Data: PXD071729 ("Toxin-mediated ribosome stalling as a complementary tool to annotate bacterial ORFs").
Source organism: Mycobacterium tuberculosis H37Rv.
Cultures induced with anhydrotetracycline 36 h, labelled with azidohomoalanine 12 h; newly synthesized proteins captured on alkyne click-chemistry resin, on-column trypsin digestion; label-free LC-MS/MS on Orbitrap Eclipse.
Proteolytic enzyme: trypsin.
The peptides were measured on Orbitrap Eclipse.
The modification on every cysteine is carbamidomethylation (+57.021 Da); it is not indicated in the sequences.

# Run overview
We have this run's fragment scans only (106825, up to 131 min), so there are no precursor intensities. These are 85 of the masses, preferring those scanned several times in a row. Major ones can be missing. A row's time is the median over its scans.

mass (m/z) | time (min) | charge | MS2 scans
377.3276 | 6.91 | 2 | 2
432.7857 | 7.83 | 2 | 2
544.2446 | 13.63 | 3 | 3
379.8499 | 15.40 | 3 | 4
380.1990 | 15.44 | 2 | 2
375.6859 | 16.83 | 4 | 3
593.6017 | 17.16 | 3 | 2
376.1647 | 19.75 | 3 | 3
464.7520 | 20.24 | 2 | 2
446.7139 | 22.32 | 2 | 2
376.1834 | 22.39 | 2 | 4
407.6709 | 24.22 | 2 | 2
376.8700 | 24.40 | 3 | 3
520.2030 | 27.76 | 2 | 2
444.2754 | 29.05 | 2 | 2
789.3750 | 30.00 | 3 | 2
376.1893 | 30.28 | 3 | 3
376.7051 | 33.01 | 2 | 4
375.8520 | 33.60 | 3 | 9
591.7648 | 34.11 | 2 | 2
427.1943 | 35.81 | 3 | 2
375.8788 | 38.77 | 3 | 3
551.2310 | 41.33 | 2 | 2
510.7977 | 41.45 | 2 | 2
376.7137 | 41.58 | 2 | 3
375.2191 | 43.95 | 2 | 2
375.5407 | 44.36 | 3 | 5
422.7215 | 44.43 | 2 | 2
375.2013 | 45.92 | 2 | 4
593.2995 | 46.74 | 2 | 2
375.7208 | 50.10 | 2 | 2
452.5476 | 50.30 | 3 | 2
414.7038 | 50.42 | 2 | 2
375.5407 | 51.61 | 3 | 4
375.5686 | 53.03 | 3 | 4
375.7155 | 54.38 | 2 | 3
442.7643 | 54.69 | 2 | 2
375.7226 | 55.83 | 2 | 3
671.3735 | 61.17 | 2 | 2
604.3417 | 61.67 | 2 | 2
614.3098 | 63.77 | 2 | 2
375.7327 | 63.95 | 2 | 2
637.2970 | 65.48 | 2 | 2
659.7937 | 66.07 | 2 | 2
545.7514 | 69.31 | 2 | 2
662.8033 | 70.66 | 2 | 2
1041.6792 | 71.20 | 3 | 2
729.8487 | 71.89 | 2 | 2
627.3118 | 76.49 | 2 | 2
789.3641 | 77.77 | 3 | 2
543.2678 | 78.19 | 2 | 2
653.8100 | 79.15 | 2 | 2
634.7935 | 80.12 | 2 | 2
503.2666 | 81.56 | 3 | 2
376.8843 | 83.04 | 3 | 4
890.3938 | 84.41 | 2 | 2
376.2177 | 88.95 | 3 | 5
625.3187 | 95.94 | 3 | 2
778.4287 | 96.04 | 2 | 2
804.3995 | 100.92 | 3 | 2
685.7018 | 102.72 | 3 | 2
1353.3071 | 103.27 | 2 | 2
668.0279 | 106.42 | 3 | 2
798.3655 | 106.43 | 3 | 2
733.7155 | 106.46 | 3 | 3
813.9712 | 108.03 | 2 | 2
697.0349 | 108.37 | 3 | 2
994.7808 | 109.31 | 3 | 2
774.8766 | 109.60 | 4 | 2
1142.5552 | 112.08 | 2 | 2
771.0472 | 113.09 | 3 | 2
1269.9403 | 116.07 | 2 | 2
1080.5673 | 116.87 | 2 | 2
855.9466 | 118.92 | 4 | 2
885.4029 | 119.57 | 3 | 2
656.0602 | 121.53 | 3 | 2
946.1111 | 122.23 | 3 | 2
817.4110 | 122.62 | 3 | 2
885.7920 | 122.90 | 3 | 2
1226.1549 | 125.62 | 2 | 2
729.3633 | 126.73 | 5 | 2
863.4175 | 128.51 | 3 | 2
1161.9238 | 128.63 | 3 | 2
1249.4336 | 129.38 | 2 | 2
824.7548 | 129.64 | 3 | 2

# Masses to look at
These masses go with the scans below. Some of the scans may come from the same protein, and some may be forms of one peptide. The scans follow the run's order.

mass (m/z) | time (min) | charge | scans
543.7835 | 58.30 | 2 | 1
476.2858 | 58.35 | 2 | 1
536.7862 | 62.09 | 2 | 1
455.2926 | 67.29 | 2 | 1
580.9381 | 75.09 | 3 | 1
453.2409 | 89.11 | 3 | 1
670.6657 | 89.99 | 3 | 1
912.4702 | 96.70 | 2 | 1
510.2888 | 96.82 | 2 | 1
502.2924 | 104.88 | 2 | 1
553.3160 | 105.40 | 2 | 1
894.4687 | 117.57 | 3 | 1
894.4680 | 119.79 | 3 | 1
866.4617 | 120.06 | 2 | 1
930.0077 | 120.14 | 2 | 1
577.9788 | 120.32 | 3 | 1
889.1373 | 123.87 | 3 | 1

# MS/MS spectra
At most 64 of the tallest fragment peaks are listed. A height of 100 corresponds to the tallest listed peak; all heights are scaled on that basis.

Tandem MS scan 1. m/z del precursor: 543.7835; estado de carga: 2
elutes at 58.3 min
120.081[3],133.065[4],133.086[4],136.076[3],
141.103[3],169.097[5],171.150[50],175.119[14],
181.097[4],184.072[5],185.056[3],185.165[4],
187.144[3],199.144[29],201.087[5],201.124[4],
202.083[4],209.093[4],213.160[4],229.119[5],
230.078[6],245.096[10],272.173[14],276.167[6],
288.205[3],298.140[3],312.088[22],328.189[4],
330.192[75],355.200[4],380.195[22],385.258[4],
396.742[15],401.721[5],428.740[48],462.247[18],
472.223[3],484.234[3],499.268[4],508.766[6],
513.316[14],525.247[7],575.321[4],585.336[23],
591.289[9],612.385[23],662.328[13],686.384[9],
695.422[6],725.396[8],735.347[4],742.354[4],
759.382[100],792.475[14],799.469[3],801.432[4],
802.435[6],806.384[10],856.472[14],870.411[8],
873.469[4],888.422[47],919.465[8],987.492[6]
Potential peptides:
#1 VVEPAEWTR, probability 99%
Marked peaks: [(141.103, "internal-PA-CO"), (169.097, "internal-PA"), (171.150, "a2"), (175.119, "y1"), (199.144, "b2"), (201.087, "internal-AE"), (201.124, "internal-VE-CO"), (229.119, "internal-VE"), (276.167, "y2"), (298.140, "internal-EPA"), (328.189, "b3"), (380.195, "y6²⁺"), (462.247, "y3"), (591.289, "y4"), (662.328, "y5"), (742.354, "y6-NH3"), (759.382, "y6"), (870.411, "y7-H2O"), (888.422, "y7"), (987.492, "y8")]
Another precursor seems to contribute: NDPM[Oxidation]VQIPR (2+), giving b2 230.078, y2 272.173, y3 385.258, y4 513.316, y5 612.385, y7 856.472

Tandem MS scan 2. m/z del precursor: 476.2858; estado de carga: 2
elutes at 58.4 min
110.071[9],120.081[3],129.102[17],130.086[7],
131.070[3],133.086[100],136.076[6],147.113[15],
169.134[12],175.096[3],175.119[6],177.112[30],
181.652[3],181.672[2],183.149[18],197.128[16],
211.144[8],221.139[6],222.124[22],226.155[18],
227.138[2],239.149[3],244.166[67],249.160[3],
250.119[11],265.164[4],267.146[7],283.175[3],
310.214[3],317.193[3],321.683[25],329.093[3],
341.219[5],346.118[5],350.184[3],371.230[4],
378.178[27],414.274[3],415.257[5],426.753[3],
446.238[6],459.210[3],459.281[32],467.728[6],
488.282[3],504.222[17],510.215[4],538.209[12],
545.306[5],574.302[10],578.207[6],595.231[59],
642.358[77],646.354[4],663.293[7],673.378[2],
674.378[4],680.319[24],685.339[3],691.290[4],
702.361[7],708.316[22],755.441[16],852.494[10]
Potential peptides:
#1 VPLPVEAAR, probability 99%
Marked peaks: [(169.134, "a2"), (175.119, "y1"), (197.128, "b2"), (310.214, "b3"), (317.193, "y3"), (321.683, "y6²⁺"), (426.753, "y8²⁺"), (446.238, "y4"), (545.306, "y5"), (642.358, "y6"), (755.441, "y7"), (852.494, "y8")]

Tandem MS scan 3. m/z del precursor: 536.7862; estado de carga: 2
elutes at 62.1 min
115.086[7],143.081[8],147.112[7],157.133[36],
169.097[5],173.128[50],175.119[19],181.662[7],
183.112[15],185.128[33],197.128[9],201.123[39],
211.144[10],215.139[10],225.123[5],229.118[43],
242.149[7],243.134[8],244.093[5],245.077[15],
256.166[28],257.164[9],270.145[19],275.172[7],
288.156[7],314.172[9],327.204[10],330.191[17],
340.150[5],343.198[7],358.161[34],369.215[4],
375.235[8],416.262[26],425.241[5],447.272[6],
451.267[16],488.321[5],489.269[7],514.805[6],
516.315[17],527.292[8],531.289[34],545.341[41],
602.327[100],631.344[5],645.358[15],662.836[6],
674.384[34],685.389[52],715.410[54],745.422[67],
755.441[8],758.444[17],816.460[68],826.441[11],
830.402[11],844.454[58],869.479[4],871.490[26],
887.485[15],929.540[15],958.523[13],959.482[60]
Potential peptides:
#1 LDELADQLR, probability 99%
Marked peaks: [(175.119, "y1"), (201.123, "a2"), (229.118, "b2"), (314.172, "internal-ELA"), (340.150, "b3-H2O"), (358.161, "b3"), (416.262, "y3"), (531.289, "y4"), (602.327, "y5"), (715.410, "y6"), (826.441, "y7-H2O"), (844.454, "y7"), (959.482, "y8")]
Another precursor seems to contribute: SISVPVGEGVK (2+), giving y1 147.112, b3 288.156, y5 489.269, y7 685.389, y9 871.490

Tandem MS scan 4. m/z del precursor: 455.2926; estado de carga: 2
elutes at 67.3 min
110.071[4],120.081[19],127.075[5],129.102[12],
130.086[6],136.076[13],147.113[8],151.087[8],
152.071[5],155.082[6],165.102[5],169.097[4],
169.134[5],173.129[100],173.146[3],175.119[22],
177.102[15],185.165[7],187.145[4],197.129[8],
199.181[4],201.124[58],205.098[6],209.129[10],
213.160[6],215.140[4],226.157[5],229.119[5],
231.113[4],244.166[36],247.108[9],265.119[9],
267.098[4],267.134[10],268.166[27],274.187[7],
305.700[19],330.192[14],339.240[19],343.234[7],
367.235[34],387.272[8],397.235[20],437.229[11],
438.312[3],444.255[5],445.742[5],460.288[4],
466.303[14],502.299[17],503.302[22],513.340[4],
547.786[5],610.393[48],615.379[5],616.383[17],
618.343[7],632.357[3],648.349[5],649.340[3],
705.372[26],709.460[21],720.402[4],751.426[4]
Potential peptides:
#1 TVVPGIVPK, probability 99%
Marked peaks: [(129.102, "y1-H2O"), (130.086, "y1-NH3"), (147.113, "y1"), (173.129, "a2"), (201.124, "b2"), (226.157, "y2-H2O"), (244.166, "y2"), (268.166, "internal-PGI"), (305.700, "y6²⁺"), (343.234, "y3"), (367.235, "internal-VPGI"), (513.340, "y5"), (610.393, "y6"), (709.460, "y7")]

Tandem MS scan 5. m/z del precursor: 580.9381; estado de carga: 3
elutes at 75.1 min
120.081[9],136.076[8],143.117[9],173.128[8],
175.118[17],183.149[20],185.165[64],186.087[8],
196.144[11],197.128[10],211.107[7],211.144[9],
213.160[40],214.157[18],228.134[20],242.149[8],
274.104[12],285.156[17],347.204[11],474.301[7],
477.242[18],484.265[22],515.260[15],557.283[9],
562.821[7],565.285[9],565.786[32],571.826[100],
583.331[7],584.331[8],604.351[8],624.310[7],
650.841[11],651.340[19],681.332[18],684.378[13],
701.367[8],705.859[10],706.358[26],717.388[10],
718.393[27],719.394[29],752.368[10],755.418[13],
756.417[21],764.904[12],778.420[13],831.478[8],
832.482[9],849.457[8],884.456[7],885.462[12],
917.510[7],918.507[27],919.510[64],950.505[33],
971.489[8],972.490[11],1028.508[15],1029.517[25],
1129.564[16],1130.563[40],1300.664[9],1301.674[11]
Potential peptides:
#1 SDAIAGLCNSAGFGTSGR, probability 90%
Marked peaks: [(120.081, "immonium F"), (175.118, "y1"), (274.104, "b3"), (477.242, "y5"), (624.310, "y6"), (681.332, "y7"), (752.368, "y8")]
Another precursor seems to contribute: VIVQGITGSEATVHTAR (3+), giving b2 213.160, y3 347.204, y4 484.265, y5 583.331, y6 684.378, y7 755.418, y8 884.456, y9 971.489, y10 1028.508, y11 1129.564

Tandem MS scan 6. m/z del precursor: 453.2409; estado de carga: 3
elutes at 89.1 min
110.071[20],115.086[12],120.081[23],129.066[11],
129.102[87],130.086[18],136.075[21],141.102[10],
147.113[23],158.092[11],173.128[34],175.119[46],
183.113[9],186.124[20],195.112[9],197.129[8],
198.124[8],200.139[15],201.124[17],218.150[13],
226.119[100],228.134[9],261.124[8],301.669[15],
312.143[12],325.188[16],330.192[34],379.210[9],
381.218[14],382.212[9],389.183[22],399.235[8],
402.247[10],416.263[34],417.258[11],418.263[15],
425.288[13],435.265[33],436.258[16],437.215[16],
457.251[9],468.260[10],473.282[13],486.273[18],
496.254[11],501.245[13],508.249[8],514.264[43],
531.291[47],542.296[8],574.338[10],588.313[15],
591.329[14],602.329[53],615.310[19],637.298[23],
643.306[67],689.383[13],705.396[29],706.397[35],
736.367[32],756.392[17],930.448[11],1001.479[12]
Compared with scan 3, this peptide measures about 285.14 Da heavier. Recurring here: that scan's y1, y3, y4 and y5. Shifted by that mass: scan 3's b2 to 514.264 (b4 here), b3 to 643.306 (b5 here).
Potential peptides:
#1 ERLDELADQLR, probability 99%
Marked peaks: [(158.092, "y1-NH3"), (175.119, "y1"), (301.669, "y5²⁺"), (382.212, "b3-NH3"), (399.235, "b3"), (416.263, "y3"), (486.273, "a4"), (496.254, "b4-H2O"), (514.264, "b4"), (531.291, "y4"), (602.329, "y5"), (615.310, "a5"), (643.306, "b5"), (756.392, "b6")]
Another precursor seems to contribute: MNLAGHVEEFGR (3+), giving y3 379.210, y5 637.298, y6 736.367, y8 930.448, y9 1001.479

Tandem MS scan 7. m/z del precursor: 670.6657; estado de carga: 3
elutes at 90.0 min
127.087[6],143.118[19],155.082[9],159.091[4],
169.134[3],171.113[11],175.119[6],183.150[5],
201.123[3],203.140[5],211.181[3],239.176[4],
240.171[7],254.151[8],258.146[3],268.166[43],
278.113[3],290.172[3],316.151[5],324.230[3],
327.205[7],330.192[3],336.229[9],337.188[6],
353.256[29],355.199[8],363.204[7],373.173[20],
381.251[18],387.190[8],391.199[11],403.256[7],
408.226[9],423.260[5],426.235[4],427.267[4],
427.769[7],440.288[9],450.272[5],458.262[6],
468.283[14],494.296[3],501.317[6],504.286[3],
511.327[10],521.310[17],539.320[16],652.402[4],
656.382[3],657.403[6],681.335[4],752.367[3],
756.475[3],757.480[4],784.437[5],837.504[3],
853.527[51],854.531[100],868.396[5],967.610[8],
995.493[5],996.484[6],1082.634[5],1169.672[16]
Relative to scan 5, this peptide measures about 269.18 Da heavier. Shared peaks include that scan's y1, y7 and y8.
Potential peptides:
#1 LRSDAIAGLCNSAGFGTSGR, probability 90%
Marked peaks: [(127.087, "b2-NH3²⁺"), (175.119, "y1"), (355.199, "b7-H2O²⁺"), (656.382, "b6"), (681.335, "y7"), (752.367, "y8"), (784.437, "b8")]
Another precursor seems to contribute: AVSDIPVGVGLGVR (2+), giving b2 171.113, b3 258.146, b4 373.173, y5 501.317, y8 756.475, y9 853.527

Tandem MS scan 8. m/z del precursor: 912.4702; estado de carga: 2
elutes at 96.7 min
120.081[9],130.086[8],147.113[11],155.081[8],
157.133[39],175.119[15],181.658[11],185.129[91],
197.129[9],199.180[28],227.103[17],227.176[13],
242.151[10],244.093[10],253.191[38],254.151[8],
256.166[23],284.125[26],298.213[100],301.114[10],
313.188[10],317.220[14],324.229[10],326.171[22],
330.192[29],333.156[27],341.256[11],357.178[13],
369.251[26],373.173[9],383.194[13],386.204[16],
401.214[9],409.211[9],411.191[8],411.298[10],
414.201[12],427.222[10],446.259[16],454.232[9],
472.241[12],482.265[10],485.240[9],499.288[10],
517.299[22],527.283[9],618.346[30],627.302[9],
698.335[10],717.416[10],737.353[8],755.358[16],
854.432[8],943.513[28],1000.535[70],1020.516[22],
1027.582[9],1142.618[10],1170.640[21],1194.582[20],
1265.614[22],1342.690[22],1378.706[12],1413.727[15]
Potential peptides:
#1 FGQIIASSPGAFGESLSR, probability 90%
Marked peaks: [(120.081, "immonium F"), (175.119, "y1"), (333.156, "b3"), (1020.516, "y10"), (1194.582, "y12"), (1265.614, "y13"), (1378.706, "y14")]
Another precursor seems to contribute: LAIIAGDGIGPEVTAEAVK (2+), giving y1 147.113, b2 185.129, b3 298.213, y3 317.220, b4 411.298, y4 446.259, y5 517.299, y6 618.346, y7 717.416, y9 943.513, y10 1000.535, y12 1170.640, y14 1342.690, y15 1413.727

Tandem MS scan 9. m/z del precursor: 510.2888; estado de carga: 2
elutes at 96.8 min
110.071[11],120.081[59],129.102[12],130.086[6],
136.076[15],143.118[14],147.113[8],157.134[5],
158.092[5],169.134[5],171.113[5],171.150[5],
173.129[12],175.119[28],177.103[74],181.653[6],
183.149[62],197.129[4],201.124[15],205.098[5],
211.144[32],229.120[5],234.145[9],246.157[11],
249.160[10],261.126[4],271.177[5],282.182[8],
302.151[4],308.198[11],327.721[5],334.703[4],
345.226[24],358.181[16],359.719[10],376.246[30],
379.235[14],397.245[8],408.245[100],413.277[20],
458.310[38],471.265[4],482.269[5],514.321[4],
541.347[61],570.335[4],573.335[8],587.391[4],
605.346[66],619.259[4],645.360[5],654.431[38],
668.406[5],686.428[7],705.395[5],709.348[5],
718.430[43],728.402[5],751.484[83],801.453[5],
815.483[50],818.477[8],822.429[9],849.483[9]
Potential peptides:
#1 GFPLM[Oxidation]LVAR, probability 99%
Marked peaks: [(120.081, "immonium F"), (143.118, "internal-VA-CO"), (158.092, "y1-NH3"), (171.113, "internal-VA"), (175.119, "y1"), (177.103, "a2"), (183.149, "internal-PL-CO"), (205.098, "b2"), (211.144, "internal-PL"), (246.157, "y2"), (261.126, "internal-LM[Oxidation]"), (302.151, "b3"), (327.721, "y6-CH4SO²⁺"), (345.226, "y3"), (358.181, "internal-PLM[Oxidation]"), (359.719, "y6²⁺"), (376.246, "y7-CH4SO²⁺"), (408.245, "y7²⁺"), (458.310, "y4"), (471.265, "internal-PLM[Oxidation]L"), (541.347, "y5-CH4SO"), (570.335, "internal-PLM[Oxidation]LV"), (605.346, "y5"), (654.431, "y6-CH4SO"), (718.430, "y6"), (751.484, "y7-CH4SO"), (815.483, "y7")]

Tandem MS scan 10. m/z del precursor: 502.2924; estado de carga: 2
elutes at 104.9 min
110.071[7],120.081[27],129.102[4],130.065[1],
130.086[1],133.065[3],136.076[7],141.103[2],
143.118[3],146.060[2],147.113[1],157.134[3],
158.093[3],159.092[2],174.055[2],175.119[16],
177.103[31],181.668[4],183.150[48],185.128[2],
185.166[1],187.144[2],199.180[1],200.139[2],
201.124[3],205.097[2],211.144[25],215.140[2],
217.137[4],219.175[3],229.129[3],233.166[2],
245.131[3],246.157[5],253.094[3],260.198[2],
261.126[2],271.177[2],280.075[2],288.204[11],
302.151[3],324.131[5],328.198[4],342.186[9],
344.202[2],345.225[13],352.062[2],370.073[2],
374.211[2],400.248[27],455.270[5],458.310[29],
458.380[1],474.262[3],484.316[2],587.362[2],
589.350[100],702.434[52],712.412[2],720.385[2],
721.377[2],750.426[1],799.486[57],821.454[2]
Against scan 9, this peptide measures about 15.99 Da lighter. Recurring here: that scan's b2, b3, y1, y2, y3 and y4. Shifted by that mass, divided by the ion's charge: that scan's y5 to 589.350, y6 to 702.434, y7 to 799.486, y7²⁺ to 400.248.
Potential peptides:
#1 GFPLMLVAR, probability 99%
Marked peaks: [(120.081, "immonium F"), (158.093, "y1-NH3"), (175.119, "y1"), (177.103, "a2"), (183.150, "internal-PL-CO"), (205.097, "b2"), (211.144, "internal-PL"), (229.129, "y2-NH3"), (245.131, "internal-FP"), (246.157, "y2"), (302.151, "b3"), (328.198, "y3-NH3"), (342.186, "internal-PLM"), (344.202, "internal-MLV"), (345.225, "y3"), (400.248, "y7²⁺"), (455.270, "internal-PLML"), (458.310, "y4"), (589.350, "y5"), (702.434, "y6"), (799.486, "y7")]

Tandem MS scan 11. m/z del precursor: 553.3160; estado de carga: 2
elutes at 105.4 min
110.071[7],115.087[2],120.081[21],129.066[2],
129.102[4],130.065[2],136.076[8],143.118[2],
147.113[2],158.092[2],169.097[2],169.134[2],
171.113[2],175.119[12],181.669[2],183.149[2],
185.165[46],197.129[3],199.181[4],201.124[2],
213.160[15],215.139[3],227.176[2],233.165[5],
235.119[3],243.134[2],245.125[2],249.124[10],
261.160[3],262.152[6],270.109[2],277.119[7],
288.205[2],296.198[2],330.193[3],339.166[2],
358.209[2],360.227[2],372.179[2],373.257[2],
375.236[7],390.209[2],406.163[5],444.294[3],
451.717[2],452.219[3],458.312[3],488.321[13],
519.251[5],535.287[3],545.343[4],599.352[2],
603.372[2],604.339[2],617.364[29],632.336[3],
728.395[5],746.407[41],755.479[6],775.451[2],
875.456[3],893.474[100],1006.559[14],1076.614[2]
Potential peptides:
#1 VLFEELLSR, probability 99%
Marked peaks: [(120.081, "immonium F"), (158.092, "y1-NH3"), (175.119, "y1"), (185.165, "a2"), (199.181, "internal-LL-CO"), (201.124, "internal-LS"), (213.160, "b2"), (215.139, "internal-EL-CO"), (227.176, "internal-LL"), (233.165, "internal-LF-CO"), (243.134, "internal-EL"), (245.125, "y2-NH3"), (249.124, "internal-FE-CO"), (261.160, "internal-LF"), (262.152, "y2"), (277.119, "internal-FE"), (358.209, "y3-NH3"), (360.227, "b3"), (372.179, "internal-EEL"), (375.236, "y3"), (406.163, "internal-FEE"), (488.321, "y4"), (599.352, "y5-H2O"), (617.364, "y5"), (728.395, "y6-H2O"), (746.407, "y6"), (893.474, "y7"), (1006.559, "y8")]

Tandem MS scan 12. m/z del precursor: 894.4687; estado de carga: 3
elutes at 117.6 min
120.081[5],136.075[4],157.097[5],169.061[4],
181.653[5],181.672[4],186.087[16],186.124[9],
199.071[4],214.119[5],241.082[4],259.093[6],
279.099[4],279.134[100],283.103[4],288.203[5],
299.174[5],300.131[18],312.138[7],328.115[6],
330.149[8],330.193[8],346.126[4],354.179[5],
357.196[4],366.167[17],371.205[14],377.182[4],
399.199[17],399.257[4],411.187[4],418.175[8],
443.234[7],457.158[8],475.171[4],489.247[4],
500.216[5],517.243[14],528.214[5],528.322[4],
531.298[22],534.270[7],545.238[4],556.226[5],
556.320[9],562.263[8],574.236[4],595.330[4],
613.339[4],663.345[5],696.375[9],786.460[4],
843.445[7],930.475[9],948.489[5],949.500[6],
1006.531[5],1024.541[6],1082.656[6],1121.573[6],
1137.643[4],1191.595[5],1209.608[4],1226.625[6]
Potential peptides:
#1 ESEEVVLNALALM[Oxidation]ELTHAALPGMVK, probability 90%
Marked peaks: [(199.071, "b2-H2O"), (328.115, "b3-H2O"), (346.126, "b3"), (457.158, "b4-H2O"), (475.171, "b4"), (531.298, "y5"), (556.226, "b5-H2O"), (574.236, "b5"), (786.460, "y8"), (948.489, "b17²⁺"), (1006.531, "y10-H2O"), (1024.541, "y10"), (1137.643, "y11"), (1209.608, "b23-H2O²⁺")]

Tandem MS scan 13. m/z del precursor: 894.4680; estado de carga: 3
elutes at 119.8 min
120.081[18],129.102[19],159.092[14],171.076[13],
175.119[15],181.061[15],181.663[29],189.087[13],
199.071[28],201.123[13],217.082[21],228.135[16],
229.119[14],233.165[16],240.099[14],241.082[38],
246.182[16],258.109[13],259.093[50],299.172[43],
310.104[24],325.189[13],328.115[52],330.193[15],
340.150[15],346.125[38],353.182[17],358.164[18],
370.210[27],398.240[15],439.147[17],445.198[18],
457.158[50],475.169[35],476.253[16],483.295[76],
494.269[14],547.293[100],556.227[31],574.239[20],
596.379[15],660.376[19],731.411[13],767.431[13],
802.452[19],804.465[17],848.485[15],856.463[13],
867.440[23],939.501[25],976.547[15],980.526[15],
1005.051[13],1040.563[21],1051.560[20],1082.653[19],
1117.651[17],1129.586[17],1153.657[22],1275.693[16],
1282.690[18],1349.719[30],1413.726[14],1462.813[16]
The same precursor as scan 12, but 2 min later. A modification may sit on another residue here, which would move the fragments between the two sites. The peaks in common include that scan's b3, b4 and b5.
Potential peptides:
#1 ESEEVVLNALALMELTHAALPGM[Oxidation]VK, probability 99%
Marked peaks: [(129.102, "y1-H2O"), (189.087, "a2"), (199.071, "b2-H2O"), (217.082, "b2"), (246.182, "y2"), (299.172, "internal-LNA"), (328.115, "b3-H2O"), (340.150, "internal-EEV-H2O"), (346.125, "b3"), (358.164, "internal-EEV"), (370.210, "internal-NALA"), (398.240, "internal-VLNA"), (445.198, "internal-SEEV"), (457.158, "b4-H2O"), (475.169, "b4"), (483.295, "y5-CH4SO"), (547.293, "y5"), (556.227, "b5-H2O"), (574.239, "b5"), (596.379, "y6-CH4SO"), (660.376, "y6"), (731.411, "y7"), (802.452, "y8"), (939.501, "y9"), (1005.051, "y19²⁺"), (1040.563, "y10"), (1282.690, "y12"), (1413.726, "y13"), (1462.813, "y14-CH4SO")]

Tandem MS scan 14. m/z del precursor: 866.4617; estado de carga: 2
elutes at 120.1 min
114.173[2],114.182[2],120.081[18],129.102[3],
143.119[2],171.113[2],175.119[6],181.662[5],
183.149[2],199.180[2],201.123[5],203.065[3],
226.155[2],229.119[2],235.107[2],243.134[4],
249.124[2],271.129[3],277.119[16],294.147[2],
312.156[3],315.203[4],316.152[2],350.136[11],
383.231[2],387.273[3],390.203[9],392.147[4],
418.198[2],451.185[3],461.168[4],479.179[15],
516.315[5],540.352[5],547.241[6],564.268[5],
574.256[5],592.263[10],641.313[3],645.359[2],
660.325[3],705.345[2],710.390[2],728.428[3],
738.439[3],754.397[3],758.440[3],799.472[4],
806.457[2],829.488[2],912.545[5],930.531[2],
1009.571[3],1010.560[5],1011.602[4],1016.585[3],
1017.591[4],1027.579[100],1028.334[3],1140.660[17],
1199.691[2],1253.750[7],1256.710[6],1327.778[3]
Potential peptides:
#1 SDFELLPTAIEEIVR, probability 99%
Marked peaks: [(120.081, "immonium F"), (175.119, "y1"), (203.065, "b2"), (243.134, "internal-EL"), (249.124, "internal-FE-CO"), (277.119, "internal-FE"), (350.136, "b3"), (383.231, "internal-LPTA"), (387.273, "y3"), (390.203, "internal-FEL"), (392.147, "internal-DFE"), (451.185, "a4"), (461.168, "b4-H2O"), (479.179, "b4"), (516.315, "y4"), (564.268, "a5"), (574.256, "b5-H2O"), (592.263, "b5"), (641.313, "internal-PTAIEE"), (645.359, "y5"), (705.345, "b6"), (758.440, "y6"), (829.488, "y7"), (930.531, "y8"), (1009.571, "y9-H2O"), (1010.560, "y9-NH3"), (1027.579, "y9"), (1140.660, "y10"), (1253.750, "y11")]

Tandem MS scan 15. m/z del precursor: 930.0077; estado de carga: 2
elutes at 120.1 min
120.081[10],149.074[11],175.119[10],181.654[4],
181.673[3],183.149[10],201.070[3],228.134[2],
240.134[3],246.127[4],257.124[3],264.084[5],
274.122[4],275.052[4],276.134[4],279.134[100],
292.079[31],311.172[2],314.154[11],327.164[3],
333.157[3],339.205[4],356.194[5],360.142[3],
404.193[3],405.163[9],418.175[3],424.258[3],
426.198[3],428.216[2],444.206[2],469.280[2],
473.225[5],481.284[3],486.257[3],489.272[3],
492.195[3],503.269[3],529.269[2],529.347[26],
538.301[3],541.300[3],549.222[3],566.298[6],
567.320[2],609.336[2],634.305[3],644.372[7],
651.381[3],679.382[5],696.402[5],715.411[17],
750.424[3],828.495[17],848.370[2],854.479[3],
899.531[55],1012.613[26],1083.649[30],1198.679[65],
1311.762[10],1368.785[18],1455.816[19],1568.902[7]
Potential peptides:
#1 GAGAVLNIASIAGFQPIPY, probability 85%
#2 none of these, probability 15%
Marked peaks: [(120.081, "immonium F"), (228.134, "internal-GAV"), (257.124, "b4"), (276.134, "internal-AGF"), (279.134, "y2"), (333.157, "internal-GFQ"), (339.205, "internal-QPI"), (356.194, "b5"), (404.193, "internal-AGFQ"), (469.280, "b6"), (489.272, "y4"), (566.298, "b7-NH3"), (679.382, "b8-NH3"), (696.402, "b8"), (750.424, "b9-NH3"), (854.479, "b10")]

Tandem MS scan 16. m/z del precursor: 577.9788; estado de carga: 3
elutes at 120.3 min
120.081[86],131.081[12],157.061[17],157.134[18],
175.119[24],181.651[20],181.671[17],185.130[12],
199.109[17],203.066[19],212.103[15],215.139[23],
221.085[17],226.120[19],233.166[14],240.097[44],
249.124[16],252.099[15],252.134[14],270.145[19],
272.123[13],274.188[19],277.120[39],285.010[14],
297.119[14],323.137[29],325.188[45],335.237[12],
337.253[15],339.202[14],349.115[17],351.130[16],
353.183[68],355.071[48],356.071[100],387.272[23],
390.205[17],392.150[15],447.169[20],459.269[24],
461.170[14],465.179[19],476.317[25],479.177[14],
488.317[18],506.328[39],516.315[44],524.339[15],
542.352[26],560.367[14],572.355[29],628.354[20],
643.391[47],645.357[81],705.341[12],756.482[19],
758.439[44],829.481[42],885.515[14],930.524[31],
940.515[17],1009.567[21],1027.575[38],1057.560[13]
The same neutral mass as scan 14, in a different charge state and at about the same time. The peaks in common include scan 14's y1, y3, y4, y5, y6, y7, y8 and y9.
Potential peptides:
#1 SDFELLPTAIEEIVR, probability 99%
Marked peaks: [(120.081, "immonium F"), (175.119, "y1"), (203.066, "b2"), (252.134, "internal-PTA-H2O"), (270.145, "internal-PTA"), (274.188, "y2"), (387.272, "y3"), (390.205, "internal-FEL"), (461.170, "b4-H2O"), (479.177, "b4"), (516.315, "y4"), (645.357, "y5"), (705.341, "b6"), (758.439, "y6"), (829.481, "y7"), (930.524, "y8"), (1009.567, "y9-H2O"), (1027.575, "y9")]

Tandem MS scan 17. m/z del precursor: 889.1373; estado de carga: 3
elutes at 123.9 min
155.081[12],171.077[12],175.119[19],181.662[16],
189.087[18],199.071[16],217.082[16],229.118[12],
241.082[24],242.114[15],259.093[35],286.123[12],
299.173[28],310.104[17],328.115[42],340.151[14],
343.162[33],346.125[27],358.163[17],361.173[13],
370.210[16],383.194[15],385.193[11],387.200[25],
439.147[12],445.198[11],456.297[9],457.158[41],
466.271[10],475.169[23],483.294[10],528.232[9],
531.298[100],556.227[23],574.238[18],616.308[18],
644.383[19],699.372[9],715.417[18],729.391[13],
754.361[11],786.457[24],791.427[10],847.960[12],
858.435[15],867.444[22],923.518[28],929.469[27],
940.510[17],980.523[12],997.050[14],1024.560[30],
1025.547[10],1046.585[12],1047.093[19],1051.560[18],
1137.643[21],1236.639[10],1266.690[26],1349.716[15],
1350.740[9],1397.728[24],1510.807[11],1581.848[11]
Against scan 13, the neutral mass is about 15.99 Da lighter. Recurring here: scan 13's b2, b3, b4 and b5. Moved by the same mass: that scan's y5 to 531.298, y6 to 644.383, y7 to 715.417, y8 to 786.457, y9 to 923.518.
Potential peptides:
#1 ESEEVVLNALALMELTHAALPGMVK, probability 99%
Marked peaks: [(155.081, "internal-PG"), (189.087, "a2"), (199.071, "b2-H2O"), (217.082, "b2"), (229.118, "internal-EV"), (241.082, "internal-EE-H2O"), (259.093, "internal-EE"), (286.123, "internal-PGM"), (299.173, "internal-LNA"), (328.115, "b3-H2O"), (340.151, "internal-EEV-H2O"), (346.125, "b3"), (358.163, "internal-EEV"), (370.210, "internal-NALA"), (385.193, "internal-PGMV"), (457.158, "b4-H2O"), (475.169, "b4"), (531.298, "y5"), (556.227, "b5-H2O"), (574.238, "b5"), (644.383, "y6"), (699.372, "y13²⁺"), (715.417, "y7"), (786.457, "y8"), (791.427, "y15²⁺"), (847.960, "y16²⁺"), (923.518, "y9"), (940.510, "y18²⁺"), (997.050, "y19²⁺"), (1024.560, "y10"), (1046.585, "y20²⁺"), (1047.093, "y20²⁺ 13C"), (1137.643, "y11"), (1266.690, "y12"), (1397.728, "y13"), (1510.807, "y14"), (1581.848, "y15")]

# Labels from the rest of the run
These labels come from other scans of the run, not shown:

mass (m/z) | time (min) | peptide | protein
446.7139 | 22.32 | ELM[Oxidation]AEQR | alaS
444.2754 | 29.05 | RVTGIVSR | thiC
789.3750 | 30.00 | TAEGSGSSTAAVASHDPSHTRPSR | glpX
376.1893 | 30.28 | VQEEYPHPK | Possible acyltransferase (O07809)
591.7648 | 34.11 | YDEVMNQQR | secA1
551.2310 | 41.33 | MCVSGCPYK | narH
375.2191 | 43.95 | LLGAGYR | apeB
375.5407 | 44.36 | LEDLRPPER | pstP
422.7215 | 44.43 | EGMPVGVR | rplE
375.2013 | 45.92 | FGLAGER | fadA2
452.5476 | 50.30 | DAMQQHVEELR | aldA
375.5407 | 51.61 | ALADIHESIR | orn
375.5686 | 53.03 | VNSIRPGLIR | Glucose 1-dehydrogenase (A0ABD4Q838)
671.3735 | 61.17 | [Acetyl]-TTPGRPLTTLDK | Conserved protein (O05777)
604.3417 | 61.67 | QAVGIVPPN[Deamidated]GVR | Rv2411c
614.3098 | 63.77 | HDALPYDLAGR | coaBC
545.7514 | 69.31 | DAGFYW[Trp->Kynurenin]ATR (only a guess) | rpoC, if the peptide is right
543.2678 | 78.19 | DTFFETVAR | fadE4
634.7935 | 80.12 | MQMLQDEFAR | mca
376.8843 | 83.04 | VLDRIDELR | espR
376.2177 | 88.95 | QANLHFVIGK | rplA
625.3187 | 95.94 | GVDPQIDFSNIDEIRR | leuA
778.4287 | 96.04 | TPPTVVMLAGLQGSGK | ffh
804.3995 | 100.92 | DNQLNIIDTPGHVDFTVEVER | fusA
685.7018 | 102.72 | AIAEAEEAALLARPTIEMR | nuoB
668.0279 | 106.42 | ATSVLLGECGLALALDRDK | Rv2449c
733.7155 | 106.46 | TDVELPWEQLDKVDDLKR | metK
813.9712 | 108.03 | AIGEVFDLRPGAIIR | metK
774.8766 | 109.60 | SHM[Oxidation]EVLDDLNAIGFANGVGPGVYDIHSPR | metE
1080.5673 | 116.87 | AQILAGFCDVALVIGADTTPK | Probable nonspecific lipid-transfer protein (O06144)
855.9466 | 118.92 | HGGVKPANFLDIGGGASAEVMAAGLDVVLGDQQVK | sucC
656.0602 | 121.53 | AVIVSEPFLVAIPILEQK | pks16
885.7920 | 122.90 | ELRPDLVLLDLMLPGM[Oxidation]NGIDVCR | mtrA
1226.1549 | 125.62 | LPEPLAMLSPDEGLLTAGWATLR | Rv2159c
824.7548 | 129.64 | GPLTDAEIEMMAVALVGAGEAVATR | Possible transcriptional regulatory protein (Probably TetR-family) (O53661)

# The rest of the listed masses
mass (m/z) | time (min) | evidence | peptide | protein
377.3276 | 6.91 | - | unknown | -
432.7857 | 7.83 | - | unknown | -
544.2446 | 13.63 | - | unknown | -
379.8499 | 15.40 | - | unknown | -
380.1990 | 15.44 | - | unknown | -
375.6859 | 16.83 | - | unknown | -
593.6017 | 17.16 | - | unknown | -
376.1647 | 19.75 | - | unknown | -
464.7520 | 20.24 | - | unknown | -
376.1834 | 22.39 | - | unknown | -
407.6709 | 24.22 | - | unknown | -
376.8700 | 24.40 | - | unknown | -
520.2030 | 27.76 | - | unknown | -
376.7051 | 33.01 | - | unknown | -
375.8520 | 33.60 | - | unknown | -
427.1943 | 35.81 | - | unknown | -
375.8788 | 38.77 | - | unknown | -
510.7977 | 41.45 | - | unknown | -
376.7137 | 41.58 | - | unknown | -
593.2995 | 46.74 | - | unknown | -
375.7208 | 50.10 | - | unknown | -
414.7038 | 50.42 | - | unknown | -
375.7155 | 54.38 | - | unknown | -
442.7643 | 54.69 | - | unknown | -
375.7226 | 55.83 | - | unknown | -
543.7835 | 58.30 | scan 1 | VVEPAEWTR | cyp126
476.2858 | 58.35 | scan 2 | VPLPVEAAR | Rv0647c
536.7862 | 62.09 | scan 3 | LDELADQLR | Possible ketoacyl reductase (Q10782)
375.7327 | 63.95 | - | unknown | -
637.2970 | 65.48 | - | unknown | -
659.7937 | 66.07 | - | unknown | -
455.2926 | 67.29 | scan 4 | TVVPGIVPK | Possible ketoacyl reductase (Q10782)
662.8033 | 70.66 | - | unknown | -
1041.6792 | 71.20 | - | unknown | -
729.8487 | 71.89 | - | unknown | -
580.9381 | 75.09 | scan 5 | SDAIAGLCNSAGFGTSGR | Possible ketoacyl reductase (Q10782)
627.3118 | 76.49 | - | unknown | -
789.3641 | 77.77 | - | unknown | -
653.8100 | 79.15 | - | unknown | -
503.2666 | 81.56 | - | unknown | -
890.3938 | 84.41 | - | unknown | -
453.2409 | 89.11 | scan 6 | ERLDELADQLR | Possible ketoacyl reductase (Q10782)
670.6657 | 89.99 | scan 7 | LRSDAIAGLCNSAGFGTSGR | Possible ketoacyl reductase (Q10782)
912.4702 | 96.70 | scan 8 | FGQIIASSPGAFGESLSR | Rv0647c
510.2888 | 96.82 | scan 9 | GFPLM[Oxidation]LVAR | Possible ketoacyl reductase (Q10782)
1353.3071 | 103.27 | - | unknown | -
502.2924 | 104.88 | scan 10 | GFPLMLVAR | Possible ketoacyl reductase (Q10782)
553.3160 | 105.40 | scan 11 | VLFEELLSR | cyp126
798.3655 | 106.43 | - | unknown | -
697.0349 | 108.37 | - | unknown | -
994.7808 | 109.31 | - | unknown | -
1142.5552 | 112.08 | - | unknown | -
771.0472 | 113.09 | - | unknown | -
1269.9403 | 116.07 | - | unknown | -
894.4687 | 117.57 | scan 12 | ESEEVVLNALALM[Oxidation]ELTHAALPGMVK | Possible ketoacyl reductase (Q10782)
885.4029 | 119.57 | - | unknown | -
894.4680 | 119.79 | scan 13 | ESEEVVLNALALMELTHAALPGM[Oxidation]VK | Possible ketoacyl reductase (Q10782)
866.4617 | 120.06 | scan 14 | SDFELLPTAIEEIVR | cyp126
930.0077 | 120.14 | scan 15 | GAGAVLNIASIAGFQPIPY | Possible ketoacyl reductase (Q10782)
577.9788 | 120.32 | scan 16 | SDFELLPTAIEEIVR | cyp126
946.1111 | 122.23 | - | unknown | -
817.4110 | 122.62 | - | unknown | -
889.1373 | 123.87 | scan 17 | ESEEVVLNALALMELTHAALPGMVK | Possible ketoacyl reductase (Q10782)
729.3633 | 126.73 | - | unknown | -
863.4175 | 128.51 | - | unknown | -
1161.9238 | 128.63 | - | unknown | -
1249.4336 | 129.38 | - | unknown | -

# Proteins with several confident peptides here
- Scans 1, 11, 14 and 16: 3 peptides of Putative cytochrome P450 126 (cyp126, P9WPN9). These scans cover residues 281-295, 375-383 and 389-397 of its 414 residues.
- Scans 2 and 8: 2 peptides of Uncharacterized protein Rv0647c (Rv0647c, P9WQI1). These scans cover residues 55-63 and 110-127 of its 488 residues.
- Scans 3, 4, 5, 6, 7, 9, 10, 12, 13, 15 and 17: 8 peptides of Possible ketoacyl reductase (Rv1544, Q10782). These scans cover residues 33-41, 44-54, 81-100, 109-133, 135-153 and 229-237 of its 267 residues.